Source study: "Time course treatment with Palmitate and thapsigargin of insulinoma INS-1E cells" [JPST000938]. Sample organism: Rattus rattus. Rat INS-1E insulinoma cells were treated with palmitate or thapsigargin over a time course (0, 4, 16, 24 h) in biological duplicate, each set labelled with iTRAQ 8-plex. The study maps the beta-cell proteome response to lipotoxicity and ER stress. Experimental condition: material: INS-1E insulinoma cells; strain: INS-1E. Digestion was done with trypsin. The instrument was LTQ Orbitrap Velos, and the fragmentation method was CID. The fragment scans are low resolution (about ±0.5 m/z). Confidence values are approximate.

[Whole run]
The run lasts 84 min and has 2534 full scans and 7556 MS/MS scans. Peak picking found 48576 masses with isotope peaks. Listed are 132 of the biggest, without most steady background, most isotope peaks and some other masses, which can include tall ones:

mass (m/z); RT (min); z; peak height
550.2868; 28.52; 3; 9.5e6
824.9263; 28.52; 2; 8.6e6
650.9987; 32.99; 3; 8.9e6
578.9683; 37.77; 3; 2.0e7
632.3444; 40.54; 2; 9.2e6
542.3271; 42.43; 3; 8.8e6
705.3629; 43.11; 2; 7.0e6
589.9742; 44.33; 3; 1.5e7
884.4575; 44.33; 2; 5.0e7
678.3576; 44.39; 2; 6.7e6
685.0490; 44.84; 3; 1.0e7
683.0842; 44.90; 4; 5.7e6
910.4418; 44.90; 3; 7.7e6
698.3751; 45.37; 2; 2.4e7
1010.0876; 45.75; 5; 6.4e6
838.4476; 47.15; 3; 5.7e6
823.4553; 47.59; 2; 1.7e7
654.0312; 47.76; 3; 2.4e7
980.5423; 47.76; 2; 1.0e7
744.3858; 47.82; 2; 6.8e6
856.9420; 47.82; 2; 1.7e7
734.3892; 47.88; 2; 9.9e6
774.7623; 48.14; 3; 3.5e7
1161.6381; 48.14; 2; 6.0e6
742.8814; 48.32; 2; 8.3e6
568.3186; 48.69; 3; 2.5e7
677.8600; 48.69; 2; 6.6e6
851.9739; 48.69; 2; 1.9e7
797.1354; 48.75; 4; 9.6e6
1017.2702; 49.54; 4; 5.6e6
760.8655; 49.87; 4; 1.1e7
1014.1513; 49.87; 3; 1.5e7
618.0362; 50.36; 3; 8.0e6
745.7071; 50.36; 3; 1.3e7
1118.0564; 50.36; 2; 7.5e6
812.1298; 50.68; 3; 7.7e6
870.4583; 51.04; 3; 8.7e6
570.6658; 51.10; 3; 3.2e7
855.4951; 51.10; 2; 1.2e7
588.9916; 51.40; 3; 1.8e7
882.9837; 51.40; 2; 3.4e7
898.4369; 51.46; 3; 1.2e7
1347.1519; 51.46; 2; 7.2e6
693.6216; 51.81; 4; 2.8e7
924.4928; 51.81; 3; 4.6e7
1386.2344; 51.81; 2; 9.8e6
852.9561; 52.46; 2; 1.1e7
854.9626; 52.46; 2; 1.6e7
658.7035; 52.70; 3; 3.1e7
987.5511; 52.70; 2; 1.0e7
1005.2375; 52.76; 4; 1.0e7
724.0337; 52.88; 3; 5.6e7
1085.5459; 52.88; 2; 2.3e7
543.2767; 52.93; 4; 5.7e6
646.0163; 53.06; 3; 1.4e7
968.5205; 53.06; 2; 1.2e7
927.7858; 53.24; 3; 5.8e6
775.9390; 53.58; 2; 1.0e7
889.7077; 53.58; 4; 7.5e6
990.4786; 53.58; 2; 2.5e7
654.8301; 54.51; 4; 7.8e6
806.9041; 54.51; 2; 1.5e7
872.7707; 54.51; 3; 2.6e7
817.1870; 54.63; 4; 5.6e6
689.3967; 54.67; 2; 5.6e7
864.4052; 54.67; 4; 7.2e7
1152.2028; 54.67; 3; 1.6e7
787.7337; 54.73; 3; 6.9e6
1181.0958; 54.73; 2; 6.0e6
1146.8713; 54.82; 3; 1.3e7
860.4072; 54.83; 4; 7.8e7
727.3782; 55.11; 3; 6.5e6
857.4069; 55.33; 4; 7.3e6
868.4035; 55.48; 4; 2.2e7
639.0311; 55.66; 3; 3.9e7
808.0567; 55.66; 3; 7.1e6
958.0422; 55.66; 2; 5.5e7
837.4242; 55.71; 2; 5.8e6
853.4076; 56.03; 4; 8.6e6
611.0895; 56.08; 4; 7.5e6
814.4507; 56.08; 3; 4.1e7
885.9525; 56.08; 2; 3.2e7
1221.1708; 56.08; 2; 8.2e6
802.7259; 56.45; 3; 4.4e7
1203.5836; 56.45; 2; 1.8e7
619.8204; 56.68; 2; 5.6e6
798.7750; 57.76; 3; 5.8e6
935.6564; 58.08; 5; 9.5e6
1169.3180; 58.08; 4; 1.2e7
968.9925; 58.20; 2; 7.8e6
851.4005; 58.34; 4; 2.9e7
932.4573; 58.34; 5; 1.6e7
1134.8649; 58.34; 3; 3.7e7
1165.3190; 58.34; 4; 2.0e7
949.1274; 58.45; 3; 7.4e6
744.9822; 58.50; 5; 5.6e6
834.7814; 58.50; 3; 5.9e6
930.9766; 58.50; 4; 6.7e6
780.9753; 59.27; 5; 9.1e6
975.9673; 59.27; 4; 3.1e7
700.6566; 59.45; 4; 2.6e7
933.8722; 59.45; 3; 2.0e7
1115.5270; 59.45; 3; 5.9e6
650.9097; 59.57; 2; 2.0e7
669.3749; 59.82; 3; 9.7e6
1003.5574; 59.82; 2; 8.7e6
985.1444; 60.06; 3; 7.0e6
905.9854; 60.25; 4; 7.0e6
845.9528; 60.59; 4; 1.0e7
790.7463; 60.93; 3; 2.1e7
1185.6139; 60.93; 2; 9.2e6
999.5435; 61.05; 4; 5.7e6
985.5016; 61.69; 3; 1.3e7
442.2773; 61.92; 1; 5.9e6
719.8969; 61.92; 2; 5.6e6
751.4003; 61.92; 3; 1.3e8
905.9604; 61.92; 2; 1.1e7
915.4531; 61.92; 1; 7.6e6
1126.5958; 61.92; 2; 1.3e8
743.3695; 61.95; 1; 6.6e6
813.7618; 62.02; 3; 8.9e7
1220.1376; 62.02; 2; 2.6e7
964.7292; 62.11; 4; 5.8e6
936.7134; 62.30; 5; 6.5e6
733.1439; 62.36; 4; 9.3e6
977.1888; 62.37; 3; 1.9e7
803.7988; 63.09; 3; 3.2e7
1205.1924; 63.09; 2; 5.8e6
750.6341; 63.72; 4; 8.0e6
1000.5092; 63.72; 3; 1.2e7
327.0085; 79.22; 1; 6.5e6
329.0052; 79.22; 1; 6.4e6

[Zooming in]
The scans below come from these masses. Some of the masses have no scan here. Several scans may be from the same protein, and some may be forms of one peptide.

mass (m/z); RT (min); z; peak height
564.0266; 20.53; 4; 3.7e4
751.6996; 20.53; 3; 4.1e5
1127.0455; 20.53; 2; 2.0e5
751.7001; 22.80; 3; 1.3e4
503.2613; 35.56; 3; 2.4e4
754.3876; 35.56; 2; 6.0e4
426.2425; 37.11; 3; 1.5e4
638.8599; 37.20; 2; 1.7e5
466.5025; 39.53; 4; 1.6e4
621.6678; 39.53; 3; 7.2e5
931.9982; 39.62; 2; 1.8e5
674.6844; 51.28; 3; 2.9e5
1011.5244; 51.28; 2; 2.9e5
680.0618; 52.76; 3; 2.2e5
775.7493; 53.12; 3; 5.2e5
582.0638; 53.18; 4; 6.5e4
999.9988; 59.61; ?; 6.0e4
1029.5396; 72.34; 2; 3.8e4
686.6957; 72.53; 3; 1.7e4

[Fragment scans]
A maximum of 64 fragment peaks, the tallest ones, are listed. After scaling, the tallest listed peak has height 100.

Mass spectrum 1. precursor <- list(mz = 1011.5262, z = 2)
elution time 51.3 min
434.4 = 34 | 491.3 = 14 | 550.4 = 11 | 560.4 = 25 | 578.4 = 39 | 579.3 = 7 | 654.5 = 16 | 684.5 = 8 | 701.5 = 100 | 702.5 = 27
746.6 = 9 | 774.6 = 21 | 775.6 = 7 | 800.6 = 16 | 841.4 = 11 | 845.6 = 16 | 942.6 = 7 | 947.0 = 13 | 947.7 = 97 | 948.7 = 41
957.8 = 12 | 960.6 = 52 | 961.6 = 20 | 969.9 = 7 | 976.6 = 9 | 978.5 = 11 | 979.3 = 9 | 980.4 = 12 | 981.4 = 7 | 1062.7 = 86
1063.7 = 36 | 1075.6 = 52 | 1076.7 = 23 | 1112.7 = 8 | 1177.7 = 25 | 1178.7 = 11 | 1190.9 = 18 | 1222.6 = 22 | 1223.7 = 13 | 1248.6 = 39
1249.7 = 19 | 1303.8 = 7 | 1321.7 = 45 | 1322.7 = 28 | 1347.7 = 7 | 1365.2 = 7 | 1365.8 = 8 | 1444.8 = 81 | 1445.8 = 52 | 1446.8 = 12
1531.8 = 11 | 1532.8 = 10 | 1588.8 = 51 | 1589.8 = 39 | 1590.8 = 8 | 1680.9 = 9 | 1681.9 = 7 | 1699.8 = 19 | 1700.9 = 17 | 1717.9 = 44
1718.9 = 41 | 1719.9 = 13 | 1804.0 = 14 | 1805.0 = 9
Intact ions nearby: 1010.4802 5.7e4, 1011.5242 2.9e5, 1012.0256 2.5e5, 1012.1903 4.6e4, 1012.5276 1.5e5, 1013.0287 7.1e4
Plausible peptides:
* [+304.2054]-EGSPVADDFVPSALGTR	very strong
Peak annotations: 434.4 -> b1, 491.3 -> b2, 550.4 -> a3, 560.4 -> b3-H2O, 578.4 -> b3, 579.3 -> b3 M+1, 684.5 -> y7-NH3, 701.5 -> y7, 702.5 -> y7 M+1, 746.6 -> a5, 774.6 -> b5, 775.6 -> b5 M+1, 800.6 -> y8, 845.6 -> b6, 942.6 -> b7-H2O, 947.7 -> y9, 948.7 -> y9 M+1, 960.6 -> b7, 961.6 -> b7 M+1, 1062.7 -> y10, 1063.7 -> y10 M+1, 1075.6 -> b8, 1076.7 -> b8 M+1, 1177.7 -> y11, 1178.7 -> y11 M+1, 1222.6 -> b9, 1223.7 -> b9 M+1, 1248.6 -> y12, 1249.7 -> y12 M+1, 1303.8 -> b10-H2O, 1321.7 -> b10, 1322.7 -> b10 M+1, 1347.7 -> y13, 1444.8 -> y14, 1445.8 -> y14 M+1, 1531.8 -> y15, 1532.8 -> y15 M+1, 1588.8 -> y16, 1589.8 -> y16 M+1

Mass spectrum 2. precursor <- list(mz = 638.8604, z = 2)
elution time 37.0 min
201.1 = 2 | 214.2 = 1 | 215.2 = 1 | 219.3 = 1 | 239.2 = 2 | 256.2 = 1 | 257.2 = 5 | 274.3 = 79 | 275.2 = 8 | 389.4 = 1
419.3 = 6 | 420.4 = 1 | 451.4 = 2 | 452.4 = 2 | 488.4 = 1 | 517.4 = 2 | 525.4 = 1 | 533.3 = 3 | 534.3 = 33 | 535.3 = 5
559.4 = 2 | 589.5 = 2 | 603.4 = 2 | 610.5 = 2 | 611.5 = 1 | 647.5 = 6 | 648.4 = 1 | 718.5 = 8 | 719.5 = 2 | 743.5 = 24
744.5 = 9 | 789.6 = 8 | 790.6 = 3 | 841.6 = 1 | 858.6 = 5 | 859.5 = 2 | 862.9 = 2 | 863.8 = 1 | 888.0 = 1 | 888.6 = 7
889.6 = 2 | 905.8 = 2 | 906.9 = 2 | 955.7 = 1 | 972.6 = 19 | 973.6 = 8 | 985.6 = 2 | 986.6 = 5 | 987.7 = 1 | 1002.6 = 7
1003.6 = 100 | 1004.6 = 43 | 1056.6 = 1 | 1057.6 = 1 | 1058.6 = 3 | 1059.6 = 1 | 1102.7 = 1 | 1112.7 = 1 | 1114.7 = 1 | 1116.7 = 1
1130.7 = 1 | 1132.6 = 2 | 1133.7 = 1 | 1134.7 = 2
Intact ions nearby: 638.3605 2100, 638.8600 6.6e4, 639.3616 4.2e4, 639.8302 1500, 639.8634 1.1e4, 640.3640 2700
Plausible peptides:
* [+304.2054]-NDLAAVDVR	very strong
Peak annotations: 257.2 -> y2-NH3, 274.3 -> y2, 419.3 -> b1, 420.4 -> b1 M+1, 534.3 -> b2, 535.3 -> b2 M+1, 559.4 -> y5, 647.5 -> b3, 648.4 -> b3 M+1, 718.5 -> b4, 719.5 -> b4 M+1, 743.5 -> y7, 744.5 -> y7 M+1, 789.6 -> b5, 790.6 -> b5 M+1, 858.6 -> y8, 859.5 -> y8 M+1, 888.6 -> b6, 889.6 -> b6 M+1, 985.6 -> b7-H2O, 986.6 -> b7-NH3, 987.7 -> b7-NH3 M+1, 1003.6 -> b7, 1004.6 -> b7 M+1

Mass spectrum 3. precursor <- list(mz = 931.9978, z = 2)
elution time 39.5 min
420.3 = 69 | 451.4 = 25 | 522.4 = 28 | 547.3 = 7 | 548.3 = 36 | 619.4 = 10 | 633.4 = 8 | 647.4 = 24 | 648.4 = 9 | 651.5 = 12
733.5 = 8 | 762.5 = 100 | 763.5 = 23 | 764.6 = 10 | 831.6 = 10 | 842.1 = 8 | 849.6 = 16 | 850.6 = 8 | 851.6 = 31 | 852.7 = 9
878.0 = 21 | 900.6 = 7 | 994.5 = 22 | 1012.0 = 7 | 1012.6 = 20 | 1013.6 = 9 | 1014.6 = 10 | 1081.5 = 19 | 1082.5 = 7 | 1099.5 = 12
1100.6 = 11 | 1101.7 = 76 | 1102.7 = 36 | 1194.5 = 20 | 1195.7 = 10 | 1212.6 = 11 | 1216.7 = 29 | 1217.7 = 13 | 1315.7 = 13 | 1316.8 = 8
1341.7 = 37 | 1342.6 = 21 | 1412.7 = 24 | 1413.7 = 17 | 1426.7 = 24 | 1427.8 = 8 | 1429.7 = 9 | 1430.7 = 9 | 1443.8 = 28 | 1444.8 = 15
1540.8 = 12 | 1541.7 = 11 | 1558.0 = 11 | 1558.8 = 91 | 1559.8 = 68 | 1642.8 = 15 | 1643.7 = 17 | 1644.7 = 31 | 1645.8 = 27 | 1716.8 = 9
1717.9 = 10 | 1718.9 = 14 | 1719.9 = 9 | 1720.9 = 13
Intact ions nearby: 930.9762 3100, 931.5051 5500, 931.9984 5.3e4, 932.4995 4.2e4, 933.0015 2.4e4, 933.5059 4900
Plausible peptides:
* [+304.2054]-DQVDSYSLEAK[+304.2054]	very strong
Peak annotations: 420.3 -> b1, 451.4 -> y1, 522.4 -> y2, 548.3 -> b2, 619.4 -> a3, 633.4 -> y3-H2O, 647.4 -> b3, 648.4 -> b3 M+1, 651.5 -> y3, 762.5 -> b4, 763.5 -> b4 M+1, 764.6 -> y4, 849.6 -> b5, 850.6 -> b5 M+1, 851.6 -> y5, 852.7 -> y5 M+1, 994.5 -> b6-H2O, 1012.6 -> b6, 1013.6 -> b6 M+1, 1014.6 -> y6, 1081.5 -> b7-H2O, 1099.5 -> b7, 1100.6 -> b7 M+1, 1101.7 -> y7, 1102.7 -> y7 M+1, 1194.5 -> b8-H2O, 1212.6 -> b8, 1216.7 -> y8, 1217.7 -> y8 M+1, 1315.7 -> y9, 1316.8 -> y9 M+1, 1341.7 -> b9, 1342.6 -> b9 M+1, 1412.7 -> b10, 1413.7 -> b10 M+1, 1443.8 -> y10, 1444.8 -> y10 M+1

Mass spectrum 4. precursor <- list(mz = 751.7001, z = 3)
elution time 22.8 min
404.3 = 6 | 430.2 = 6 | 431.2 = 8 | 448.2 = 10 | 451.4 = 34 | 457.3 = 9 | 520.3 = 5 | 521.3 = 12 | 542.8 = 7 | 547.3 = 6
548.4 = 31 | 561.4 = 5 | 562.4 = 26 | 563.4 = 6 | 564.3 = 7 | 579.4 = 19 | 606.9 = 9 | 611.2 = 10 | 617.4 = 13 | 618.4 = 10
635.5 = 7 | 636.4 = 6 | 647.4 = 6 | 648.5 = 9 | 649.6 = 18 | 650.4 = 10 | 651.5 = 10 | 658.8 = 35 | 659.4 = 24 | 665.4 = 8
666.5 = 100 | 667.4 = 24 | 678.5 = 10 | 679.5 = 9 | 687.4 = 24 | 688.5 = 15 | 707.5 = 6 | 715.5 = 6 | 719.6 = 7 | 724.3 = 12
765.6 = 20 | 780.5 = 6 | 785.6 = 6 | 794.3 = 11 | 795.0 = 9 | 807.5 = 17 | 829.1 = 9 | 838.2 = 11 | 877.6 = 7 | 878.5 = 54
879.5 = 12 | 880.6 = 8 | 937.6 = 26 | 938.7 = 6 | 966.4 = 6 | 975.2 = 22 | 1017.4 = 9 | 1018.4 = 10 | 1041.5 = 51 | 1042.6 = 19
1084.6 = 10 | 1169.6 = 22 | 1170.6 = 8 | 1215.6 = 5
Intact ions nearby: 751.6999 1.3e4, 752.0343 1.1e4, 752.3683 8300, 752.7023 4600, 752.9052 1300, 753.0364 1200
Plausible peptides:
* [+304.2054]-SGDNEAYQM[+15.9949]GDVSQK[+304.2054]	very strong
Peak annotations: 451.4 -> y1, 521.3 -> b7^2, 542.8 -> y7^2, 561.4 -> y2-H2O, 562.4 -> y2-NH3, 563.4 -> y2-NH3 M+1, 564.3 -> b3, 579.4 -> y2, 606.9 -> y8^2, 658.8 -> b9^2, 666.5 -> y3, 667.4 -> y3 M+1, 678.5 -> b4 or b10-H2O^2, 687.4 -> b10^2, 765.6 -> y4, 807.5 -> b5, 829.1 -> b13-H2O^2, 838.2 -> b13^2, 878.5 -> b6, 879.5 -> b6 M+1, 880.6 -> y5, 937.6 -> y6, 938.7 -> y6 M+1, 1041.5 -> b7, 1042.6 -> b7 M+1, 1084.6 -> y7, 1169.6 -> b8, 1170.6 -> b8 M+1

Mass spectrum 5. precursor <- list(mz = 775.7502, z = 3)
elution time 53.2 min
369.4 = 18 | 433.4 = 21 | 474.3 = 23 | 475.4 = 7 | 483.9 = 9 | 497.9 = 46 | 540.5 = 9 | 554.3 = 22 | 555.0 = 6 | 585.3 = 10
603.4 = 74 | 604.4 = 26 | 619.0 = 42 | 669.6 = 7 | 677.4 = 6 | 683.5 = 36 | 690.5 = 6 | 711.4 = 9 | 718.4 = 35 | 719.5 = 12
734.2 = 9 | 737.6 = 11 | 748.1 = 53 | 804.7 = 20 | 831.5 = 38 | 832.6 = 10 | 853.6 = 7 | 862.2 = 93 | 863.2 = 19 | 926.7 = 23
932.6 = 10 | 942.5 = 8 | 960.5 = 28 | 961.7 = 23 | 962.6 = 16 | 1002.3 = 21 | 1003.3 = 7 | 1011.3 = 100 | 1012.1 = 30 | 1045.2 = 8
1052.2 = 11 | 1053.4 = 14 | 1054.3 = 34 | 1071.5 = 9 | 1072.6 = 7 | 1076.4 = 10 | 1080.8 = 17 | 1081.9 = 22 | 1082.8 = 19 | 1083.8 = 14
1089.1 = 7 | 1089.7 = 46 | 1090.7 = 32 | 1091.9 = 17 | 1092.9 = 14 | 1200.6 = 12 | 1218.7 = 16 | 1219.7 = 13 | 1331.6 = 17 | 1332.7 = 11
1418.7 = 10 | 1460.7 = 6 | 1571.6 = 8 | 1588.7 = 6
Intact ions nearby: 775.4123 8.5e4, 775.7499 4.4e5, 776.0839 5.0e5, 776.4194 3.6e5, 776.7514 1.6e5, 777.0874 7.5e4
Plausible peptides:
* [+304.2054]-K[+304.2054]QELEEELDEAVER	very strong
Peak annotations: 369.4 -> b1^2, 433.4 -> b2^2, 474.3 -> y4, 475.4 -> y4 M+1, 497.9 -> b3^2, 585.3 -> y5-H2O, 603.4 -> y5, 604.4 -> y5 M+1, 619.0 -> b5^2, 683.5 -> b6^2, 718.4 -> y6, 719.5 -> y6 M+1, 737.6 -> b1, 748.1 -> b7^2, 804.7 -> b8^2, 831.5 -> y7, 832.6 -> y7 M+1, 862.2 -> b9^2, 926.7 -> b10^2, 942.5 -> y8-H2O, 960.5 -> y8, 1071.5 -> y9-H2O, 1072.6 -> y9-H2O M+1, 1076.4 -> b13^2, 1089.7 -> b4-H2O or y9, 1200.6 -> y10-H2O, 1218.7 -> y10 or b5-H2O, 1331.6 -> y11, 1332.7 -> y11 M+1, 1460.7 -> y12, 1588.7 -> y13

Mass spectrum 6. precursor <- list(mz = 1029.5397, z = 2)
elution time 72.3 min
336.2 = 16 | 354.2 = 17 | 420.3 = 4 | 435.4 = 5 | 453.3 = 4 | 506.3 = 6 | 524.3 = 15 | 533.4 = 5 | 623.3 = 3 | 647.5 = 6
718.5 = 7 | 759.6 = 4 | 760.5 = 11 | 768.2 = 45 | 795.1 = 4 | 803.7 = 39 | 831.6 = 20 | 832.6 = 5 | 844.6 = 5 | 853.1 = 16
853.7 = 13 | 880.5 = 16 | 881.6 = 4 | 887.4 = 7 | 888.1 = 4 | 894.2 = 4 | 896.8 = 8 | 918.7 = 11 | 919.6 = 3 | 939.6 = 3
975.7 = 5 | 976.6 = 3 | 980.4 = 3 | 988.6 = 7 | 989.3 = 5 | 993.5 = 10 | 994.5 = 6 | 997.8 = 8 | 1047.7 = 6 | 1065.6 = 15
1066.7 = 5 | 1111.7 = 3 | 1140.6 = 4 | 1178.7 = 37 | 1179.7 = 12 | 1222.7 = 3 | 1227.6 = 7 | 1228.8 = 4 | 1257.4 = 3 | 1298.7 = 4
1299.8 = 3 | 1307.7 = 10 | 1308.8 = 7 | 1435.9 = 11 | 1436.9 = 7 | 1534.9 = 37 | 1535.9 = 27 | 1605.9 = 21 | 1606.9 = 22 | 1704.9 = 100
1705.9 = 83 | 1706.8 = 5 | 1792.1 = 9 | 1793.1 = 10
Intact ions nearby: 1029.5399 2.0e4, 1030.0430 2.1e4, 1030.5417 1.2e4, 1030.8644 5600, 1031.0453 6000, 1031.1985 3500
Plausible peptides:
* [+304.2054]-DINLASFIEQVAVSM[+15.9949]T	very strong
Peak annotations: 336.2 -> y3-H2O, 354.2 -> y3, 420.3 -> b1, 435.4 -> y4-H2O, 453.3 -> y4, 506.3 -> y5-H2O, 524.3 -> y5, 533.4 -> b2, 623.3 -> y6, 647.5 -> b3, 760.5 -> b4, 831.6 -> b5, 832.6 -> b5 M+1, 880.5 -> y8, 881.6 -> y8 M+1, 918.7 -> b6, 919.6 -> b6 M+1, 975.7 -> y9-H2O, 976.6 -> y9-H2O M+1, 993.5 -> y9, 994.5 -> y9 M+1, 1047.7 -> b7-H2O, 1065.6 -> b7, 1066.7 -> b7 M+1, 1140.6 -> y10, 1178.7 -> b8, 1179.7 -> b8 M+1, 1227.6 -> y11, 1228.8 -> y11 M+1, 1298.7 -> y12, 1299.8 -> y12 M+1, 1307.7 -> b9, 1308.8 -> b9 M+1, 1435.9 -> b10, 1436.9 -> b10 M+1, 1534.9 -> b11, 1535.9 -> b11 M+1, 1605.9 -> b12, 1606.9 -> b12 M+1, 1704.9 -> b13, 1705.9 -> b13 M+1, 1792.1 -> b14, 1793.1 -> b14 M+1

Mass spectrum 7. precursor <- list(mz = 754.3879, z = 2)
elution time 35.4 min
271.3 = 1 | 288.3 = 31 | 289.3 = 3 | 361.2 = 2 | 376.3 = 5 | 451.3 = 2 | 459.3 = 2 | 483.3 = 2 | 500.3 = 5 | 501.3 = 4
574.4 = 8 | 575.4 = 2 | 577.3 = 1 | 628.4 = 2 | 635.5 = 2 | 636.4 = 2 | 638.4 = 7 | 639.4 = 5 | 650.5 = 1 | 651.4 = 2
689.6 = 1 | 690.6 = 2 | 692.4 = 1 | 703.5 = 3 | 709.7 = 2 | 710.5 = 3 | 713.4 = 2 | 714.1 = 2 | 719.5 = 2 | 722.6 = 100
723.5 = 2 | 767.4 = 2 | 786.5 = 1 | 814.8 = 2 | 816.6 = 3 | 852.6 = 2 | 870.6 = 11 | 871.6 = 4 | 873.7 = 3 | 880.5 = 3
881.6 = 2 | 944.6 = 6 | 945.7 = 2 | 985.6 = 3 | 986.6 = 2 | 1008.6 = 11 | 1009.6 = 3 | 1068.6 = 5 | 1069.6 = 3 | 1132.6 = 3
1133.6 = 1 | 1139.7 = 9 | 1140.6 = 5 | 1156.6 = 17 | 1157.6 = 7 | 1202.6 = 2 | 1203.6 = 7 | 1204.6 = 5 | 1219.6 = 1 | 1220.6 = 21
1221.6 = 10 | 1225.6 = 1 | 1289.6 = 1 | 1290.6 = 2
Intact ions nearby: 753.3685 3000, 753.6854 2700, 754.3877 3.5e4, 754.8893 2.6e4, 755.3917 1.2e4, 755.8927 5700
Plausible peptides:
* [+304.2054]-AM[+15.9949]DEIQPDLR	very strong
Peak annotations: 288.3 -> y2, 376.3 -> b1, 500.3 -> y4, 628.4 -> y5, 638.4 -> b3, 870.6 -> y7, 871.6 -> y7 M+1, 880.5 -> b5, 881.6 -> b5 M+1, 985.6 -> y8, 986.6 -> y8 M+1, 1008.6 -> b6, 1009.6 -> b6 M+1, 1132.6 -> y9, 1133.6 -> y9 M+1, 1203.6 -> b8-NH3, 1204.6 -> b8-NH3 M+1, 1220.6 -> b8, 1221.6 -> b8 M+1

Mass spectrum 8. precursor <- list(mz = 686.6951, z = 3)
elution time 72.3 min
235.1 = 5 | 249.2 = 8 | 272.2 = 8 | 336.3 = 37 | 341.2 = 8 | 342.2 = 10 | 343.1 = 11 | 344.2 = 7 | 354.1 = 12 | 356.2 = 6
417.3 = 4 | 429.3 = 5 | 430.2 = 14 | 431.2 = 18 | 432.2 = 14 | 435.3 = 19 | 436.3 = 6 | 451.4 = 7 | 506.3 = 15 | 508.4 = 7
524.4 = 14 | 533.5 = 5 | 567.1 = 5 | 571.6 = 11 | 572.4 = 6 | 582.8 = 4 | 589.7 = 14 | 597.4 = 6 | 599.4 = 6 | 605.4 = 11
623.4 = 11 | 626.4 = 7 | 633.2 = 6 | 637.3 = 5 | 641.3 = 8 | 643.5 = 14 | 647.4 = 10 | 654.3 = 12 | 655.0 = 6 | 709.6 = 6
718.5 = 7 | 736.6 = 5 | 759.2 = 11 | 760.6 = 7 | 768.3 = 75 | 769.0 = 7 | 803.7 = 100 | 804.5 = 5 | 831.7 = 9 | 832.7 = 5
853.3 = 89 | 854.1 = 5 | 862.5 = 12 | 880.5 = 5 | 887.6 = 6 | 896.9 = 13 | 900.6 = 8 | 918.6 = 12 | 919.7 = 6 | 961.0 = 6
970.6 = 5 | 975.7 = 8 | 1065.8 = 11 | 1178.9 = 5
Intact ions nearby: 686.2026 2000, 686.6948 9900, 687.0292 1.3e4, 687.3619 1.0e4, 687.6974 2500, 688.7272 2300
The same neutral mass as scan 6, at another charge and at about the same time. The peaks in common include that scan's b5, b6, b7, b8, y3, y5, y6 and y8.
Plausible peptides:
* [+304.2054]-DINLASFIEQVAVSM[+15.9949]T	very strong
Peak annotations: 249.2 -> y2-H2O, 336.3 -> y3-H2O, 354.1 -> y3, 435.3 -> y4-H2O, 436.3 -> y4-H2O M+1, 506.3 -> y5-H2O, 524.4 -> y5, 533.5 -> b2, 589.7 -> b8^2, 605.4 -> y6-H2O, 623.4 -> y6, 647.4 -> b3, 654.3 -> b9^2, 718.5 -> b10^2, 759.2 -> b11-H2O^2, 760.6 -> b4, 768.3 -> b11^2, 803.7 -> b12^2, 831.7 -> b5, 832.7 -> b5 M+1, 853.3 -> b13^2, 862.5 -> y8-H2O, 880.5 -> y8, 896.9 -> b14^2, 900.6 -> b6-H2O, 918.6 -> b6, 919.7 -> b6 M+1, 1065.8 -> b7, 1178.9 -> b8

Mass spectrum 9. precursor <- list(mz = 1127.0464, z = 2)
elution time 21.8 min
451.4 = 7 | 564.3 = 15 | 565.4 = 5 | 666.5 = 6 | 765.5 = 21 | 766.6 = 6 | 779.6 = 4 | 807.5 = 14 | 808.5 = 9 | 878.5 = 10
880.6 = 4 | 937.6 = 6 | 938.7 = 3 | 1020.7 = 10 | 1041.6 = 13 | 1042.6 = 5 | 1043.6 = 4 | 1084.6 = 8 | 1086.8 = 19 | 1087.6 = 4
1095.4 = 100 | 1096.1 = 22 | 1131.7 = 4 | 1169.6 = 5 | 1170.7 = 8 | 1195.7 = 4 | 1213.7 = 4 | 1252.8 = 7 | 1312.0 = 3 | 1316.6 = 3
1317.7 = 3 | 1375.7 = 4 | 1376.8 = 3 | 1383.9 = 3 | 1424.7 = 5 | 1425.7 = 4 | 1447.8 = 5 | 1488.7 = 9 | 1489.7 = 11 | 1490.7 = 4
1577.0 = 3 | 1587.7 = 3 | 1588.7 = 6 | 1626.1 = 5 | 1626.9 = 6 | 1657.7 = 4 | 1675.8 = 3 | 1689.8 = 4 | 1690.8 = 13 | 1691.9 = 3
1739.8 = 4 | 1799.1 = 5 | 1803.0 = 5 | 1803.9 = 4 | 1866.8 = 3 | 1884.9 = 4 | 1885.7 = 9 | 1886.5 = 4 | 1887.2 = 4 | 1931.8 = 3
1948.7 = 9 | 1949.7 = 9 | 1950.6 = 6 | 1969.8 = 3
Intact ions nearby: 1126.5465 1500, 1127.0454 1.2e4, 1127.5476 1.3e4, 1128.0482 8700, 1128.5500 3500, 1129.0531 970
The same neutral mass as scan 4, in a different charge state. Shared peaks include that scan's b7, b8, y1, y3, y4, y5, y6 and y7.
Plausible peptides:
* [+304.2054]-SGDNEAYQM[+15.9949]GDVSQK[+304.2054]	very strong
Peak annotations: 451.4 -> y1, 564.3 -> b3, 565.4 -> b3 M+1, 666.5 -> y3, 765.5 -> y4, 766.6 -> y4 M+1, 807.5 -> b5, 808.5 -> b5 M+1, 878.5 -> b6, 880.6 -> y5, 937.6 -> y6, 938.7 -> y6 M+1, 1041.6 -> b7, 1042.6 -> b7 M+1, 1084.6 -> y7, 1169.6 -> b8, 1195.7 -> y8-NH3, 1316.6 -> b9, 1317.7 -> b9 M+1, 1375.7 -> y9, 1376.8 -> y9 M+1, 1488.7 -> b11, 1587.7 -> b12, 1657.7 -> b13-NH3, 1689.8 -> y12, 1803.0 -> b14, 1803.9 -> b14 M+1

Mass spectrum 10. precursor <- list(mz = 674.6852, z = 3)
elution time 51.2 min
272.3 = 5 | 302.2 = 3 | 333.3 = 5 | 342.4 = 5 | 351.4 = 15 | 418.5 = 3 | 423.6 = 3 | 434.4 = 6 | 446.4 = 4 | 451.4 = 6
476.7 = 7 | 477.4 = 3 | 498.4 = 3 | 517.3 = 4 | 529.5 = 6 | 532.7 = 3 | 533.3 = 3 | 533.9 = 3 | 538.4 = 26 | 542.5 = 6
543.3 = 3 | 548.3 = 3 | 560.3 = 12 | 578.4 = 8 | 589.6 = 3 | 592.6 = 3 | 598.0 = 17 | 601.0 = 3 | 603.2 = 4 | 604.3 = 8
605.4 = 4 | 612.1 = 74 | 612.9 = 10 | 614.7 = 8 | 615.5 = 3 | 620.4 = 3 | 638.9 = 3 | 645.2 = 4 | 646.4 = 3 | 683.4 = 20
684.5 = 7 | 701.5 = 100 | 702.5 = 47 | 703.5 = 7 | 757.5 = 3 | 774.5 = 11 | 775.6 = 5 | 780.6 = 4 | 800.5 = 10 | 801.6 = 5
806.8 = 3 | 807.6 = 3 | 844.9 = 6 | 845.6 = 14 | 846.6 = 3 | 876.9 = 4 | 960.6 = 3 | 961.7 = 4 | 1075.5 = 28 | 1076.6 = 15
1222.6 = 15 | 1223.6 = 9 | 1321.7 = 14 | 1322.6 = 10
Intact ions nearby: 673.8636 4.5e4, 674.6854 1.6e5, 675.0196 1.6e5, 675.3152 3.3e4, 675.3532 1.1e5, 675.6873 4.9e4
Same neutral mass as scan 1, in a different charge state and at about the same time. The peaks in common include scan 1's b3, b5, b7, b8, b9, b10, y7 and y8.
Plausible peptides:
* [+304.2054]-EGSPVADDFVPSALGTR	very strong
Peak annotations: 333.3 -> y3, 351.4 -> y7^2, 434.4 -> b1, 446.4 -> y4, 517.3 -> y5, 538.4 -> b8^2, 560.3 -> b3-H2O, 578.4 -> b3, 589.6 -> y11^2, 604.3 -> y6, 605.4 -> y6 M+1, 612.1 -> b9^2, 683.4 -> y7-H2O, 701.5 -> y7, 702.5 -> y7 M+1, 774.5 -> b5, 775.6 -> b5 M+1, 800.5 -> y8, 801.6 -> y8 M+1, 845.6 -> b6 or b14^2, 960.6 -> b7, 1075.5 -> b8, 1076.6 -> b8 M+1, 1222.6 -> b9, 1223.6 -> b9 M+1, 1321.7 -> b10, 1322.6 -> b10 M+1

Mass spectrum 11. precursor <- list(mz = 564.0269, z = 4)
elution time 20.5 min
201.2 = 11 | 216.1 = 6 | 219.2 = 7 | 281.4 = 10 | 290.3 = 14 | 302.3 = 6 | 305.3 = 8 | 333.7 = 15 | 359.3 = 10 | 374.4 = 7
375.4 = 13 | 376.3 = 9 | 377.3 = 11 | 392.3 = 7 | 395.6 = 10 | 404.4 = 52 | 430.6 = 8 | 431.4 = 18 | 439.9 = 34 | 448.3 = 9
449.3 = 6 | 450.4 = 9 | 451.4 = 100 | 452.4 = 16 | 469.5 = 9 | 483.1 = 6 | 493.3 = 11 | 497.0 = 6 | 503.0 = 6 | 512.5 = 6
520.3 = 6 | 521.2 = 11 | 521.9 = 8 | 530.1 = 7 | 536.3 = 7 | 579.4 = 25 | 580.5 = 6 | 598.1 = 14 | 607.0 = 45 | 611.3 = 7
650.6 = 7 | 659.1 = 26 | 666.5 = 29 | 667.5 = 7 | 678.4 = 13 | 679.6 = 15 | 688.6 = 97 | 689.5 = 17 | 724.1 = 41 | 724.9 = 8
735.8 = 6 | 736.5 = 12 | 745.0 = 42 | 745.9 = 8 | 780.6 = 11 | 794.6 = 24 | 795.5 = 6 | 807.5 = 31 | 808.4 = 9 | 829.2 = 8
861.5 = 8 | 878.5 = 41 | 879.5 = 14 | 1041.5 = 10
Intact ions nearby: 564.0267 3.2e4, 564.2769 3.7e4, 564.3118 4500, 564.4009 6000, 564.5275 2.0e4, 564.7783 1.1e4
Same neutral mass as scan 4, in a different charge state, but 2 min earlier. The peaks in common include scan 4's b6, b7, b7^2, b9^2, y1, y2, y3 and y8^2.
Plausible peptides:
* [+304.2054]-SGDNEAYQM[+15.9949]GDVSQK[+304.2054]	very strong
Peak annotations: 290.3 -> y2^2, 333.7 -> y3^2, 392.3 -> b1, 404.4 -> b5^2, 431.4 -> b2-H2O, 449.3 -> b2, 451.4 -> y1, 452.4 -> y1 M+1, 469.5 -> y6^2, 521.2 -> b7^2, 536.3 -> a3, 579.4 -> y2, 580.5 -> y2 M+1, 598.1 -> y8-H2O^2, 607.0 -> y8^2, 659.1 -> b9^2, 666.5 -> y3, 667.5 -> y3 M+1, 678.4 -> b4, 679.6 -> y9-H2O^2, 688.6 -> y9^2, 724.1 -> y10^2, 745.0 -> b11^2, 794.6 -> b12^2, 807.5 -> b5, 808.4 -> b5 M+1, 861.5 -> b6-NH3, 878.5 -> b6, 879.5 -> b6 M+1, 1041.5 -> b7

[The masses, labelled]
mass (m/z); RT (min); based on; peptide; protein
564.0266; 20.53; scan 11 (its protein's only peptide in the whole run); [+304.2054]-SGDNEAYQM[+15.9949]GDVSQK[+304.2054]; Ssbp1 (rests on one peptide)
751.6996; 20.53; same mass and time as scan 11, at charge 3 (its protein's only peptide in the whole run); [+304.2054]-SGDNEAYQM[+15.9949]GDVSQK[+304.2054]; Ssbp1 (rests on one peptide)
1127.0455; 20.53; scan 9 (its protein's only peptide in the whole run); [+304.2054]-SGDNEAYQM[+15.9949]GDVSQK[+304.2054]; Ssbp1 (rests on one peptide)
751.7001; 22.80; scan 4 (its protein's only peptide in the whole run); [+304.2054]-SGDNEAYQM[+15.9949]GDVSQK[+304.2054]; Ssbp1 (rests on one peptide)
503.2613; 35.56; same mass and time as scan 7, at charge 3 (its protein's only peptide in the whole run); [+304.2054]-AM[+15.9949]DEIQPDLR; Vps28 (rests on one peptide)
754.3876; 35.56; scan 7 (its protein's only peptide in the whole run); [+304.2054]-AM[+15.9949]DEIQPDLR; Vps28 (rests on one peptide)
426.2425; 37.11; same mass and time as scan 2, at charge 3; [+304.2054]-NDLAAVDVR; Ncl
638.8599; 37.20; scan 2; [+304.2054]-NDLAAVDVR; Ncl
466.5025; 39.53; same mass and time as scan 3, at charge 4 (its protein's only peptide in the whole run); [+304.2054]-DQVDSYSLEAK[+304.2054]; Eml1 (rests on one peptide)
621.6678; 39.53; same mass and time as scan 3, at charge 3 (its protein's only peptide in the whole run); [+304.2054]-DQVDSYSLEAK[+304.2054]; Eml1 (rests on one peptide)
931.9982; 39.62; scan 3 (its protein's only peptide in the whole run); [+304.2054]-DQVDSYSLEAK[+304.2054]; Eml1 (rests on one peptide)
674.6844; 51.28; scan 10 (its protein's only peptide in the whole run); [+304.2054]-EGSPVADDFVPSALGTR; Eef1akmt2 (rests on one peptide)
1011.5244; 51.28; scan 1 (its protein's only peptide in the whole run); [+304.2054]-EGSPVADDFVPSALGTR; Eef1akmt2 (rests on one peptide)
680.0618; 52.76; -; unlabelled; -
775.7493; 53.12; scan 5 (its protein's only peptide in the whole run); [+304.2054]-K[+304.2054]QELEEELDEAVER; Pcsk2 (rests on one peptide)
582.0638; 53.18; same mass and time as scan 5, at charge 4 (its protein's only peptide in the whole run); [+304.2054]-K[+304.2054]QELEEELDEAVER; Pcsk2 (rests on one peptide)
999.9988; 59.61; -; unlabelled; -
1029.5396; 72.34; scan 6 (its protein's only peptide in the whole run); [+304.2054]-DINLASFIEQVAVSM[+15.9949]T; Pcbd1 (rests on one peptide)
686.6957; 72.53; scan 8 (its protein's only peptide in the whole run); [+304.2054]-DINLASFIEQVAVSM[+15.9949]T; Pcbd1 (rests on one peptide)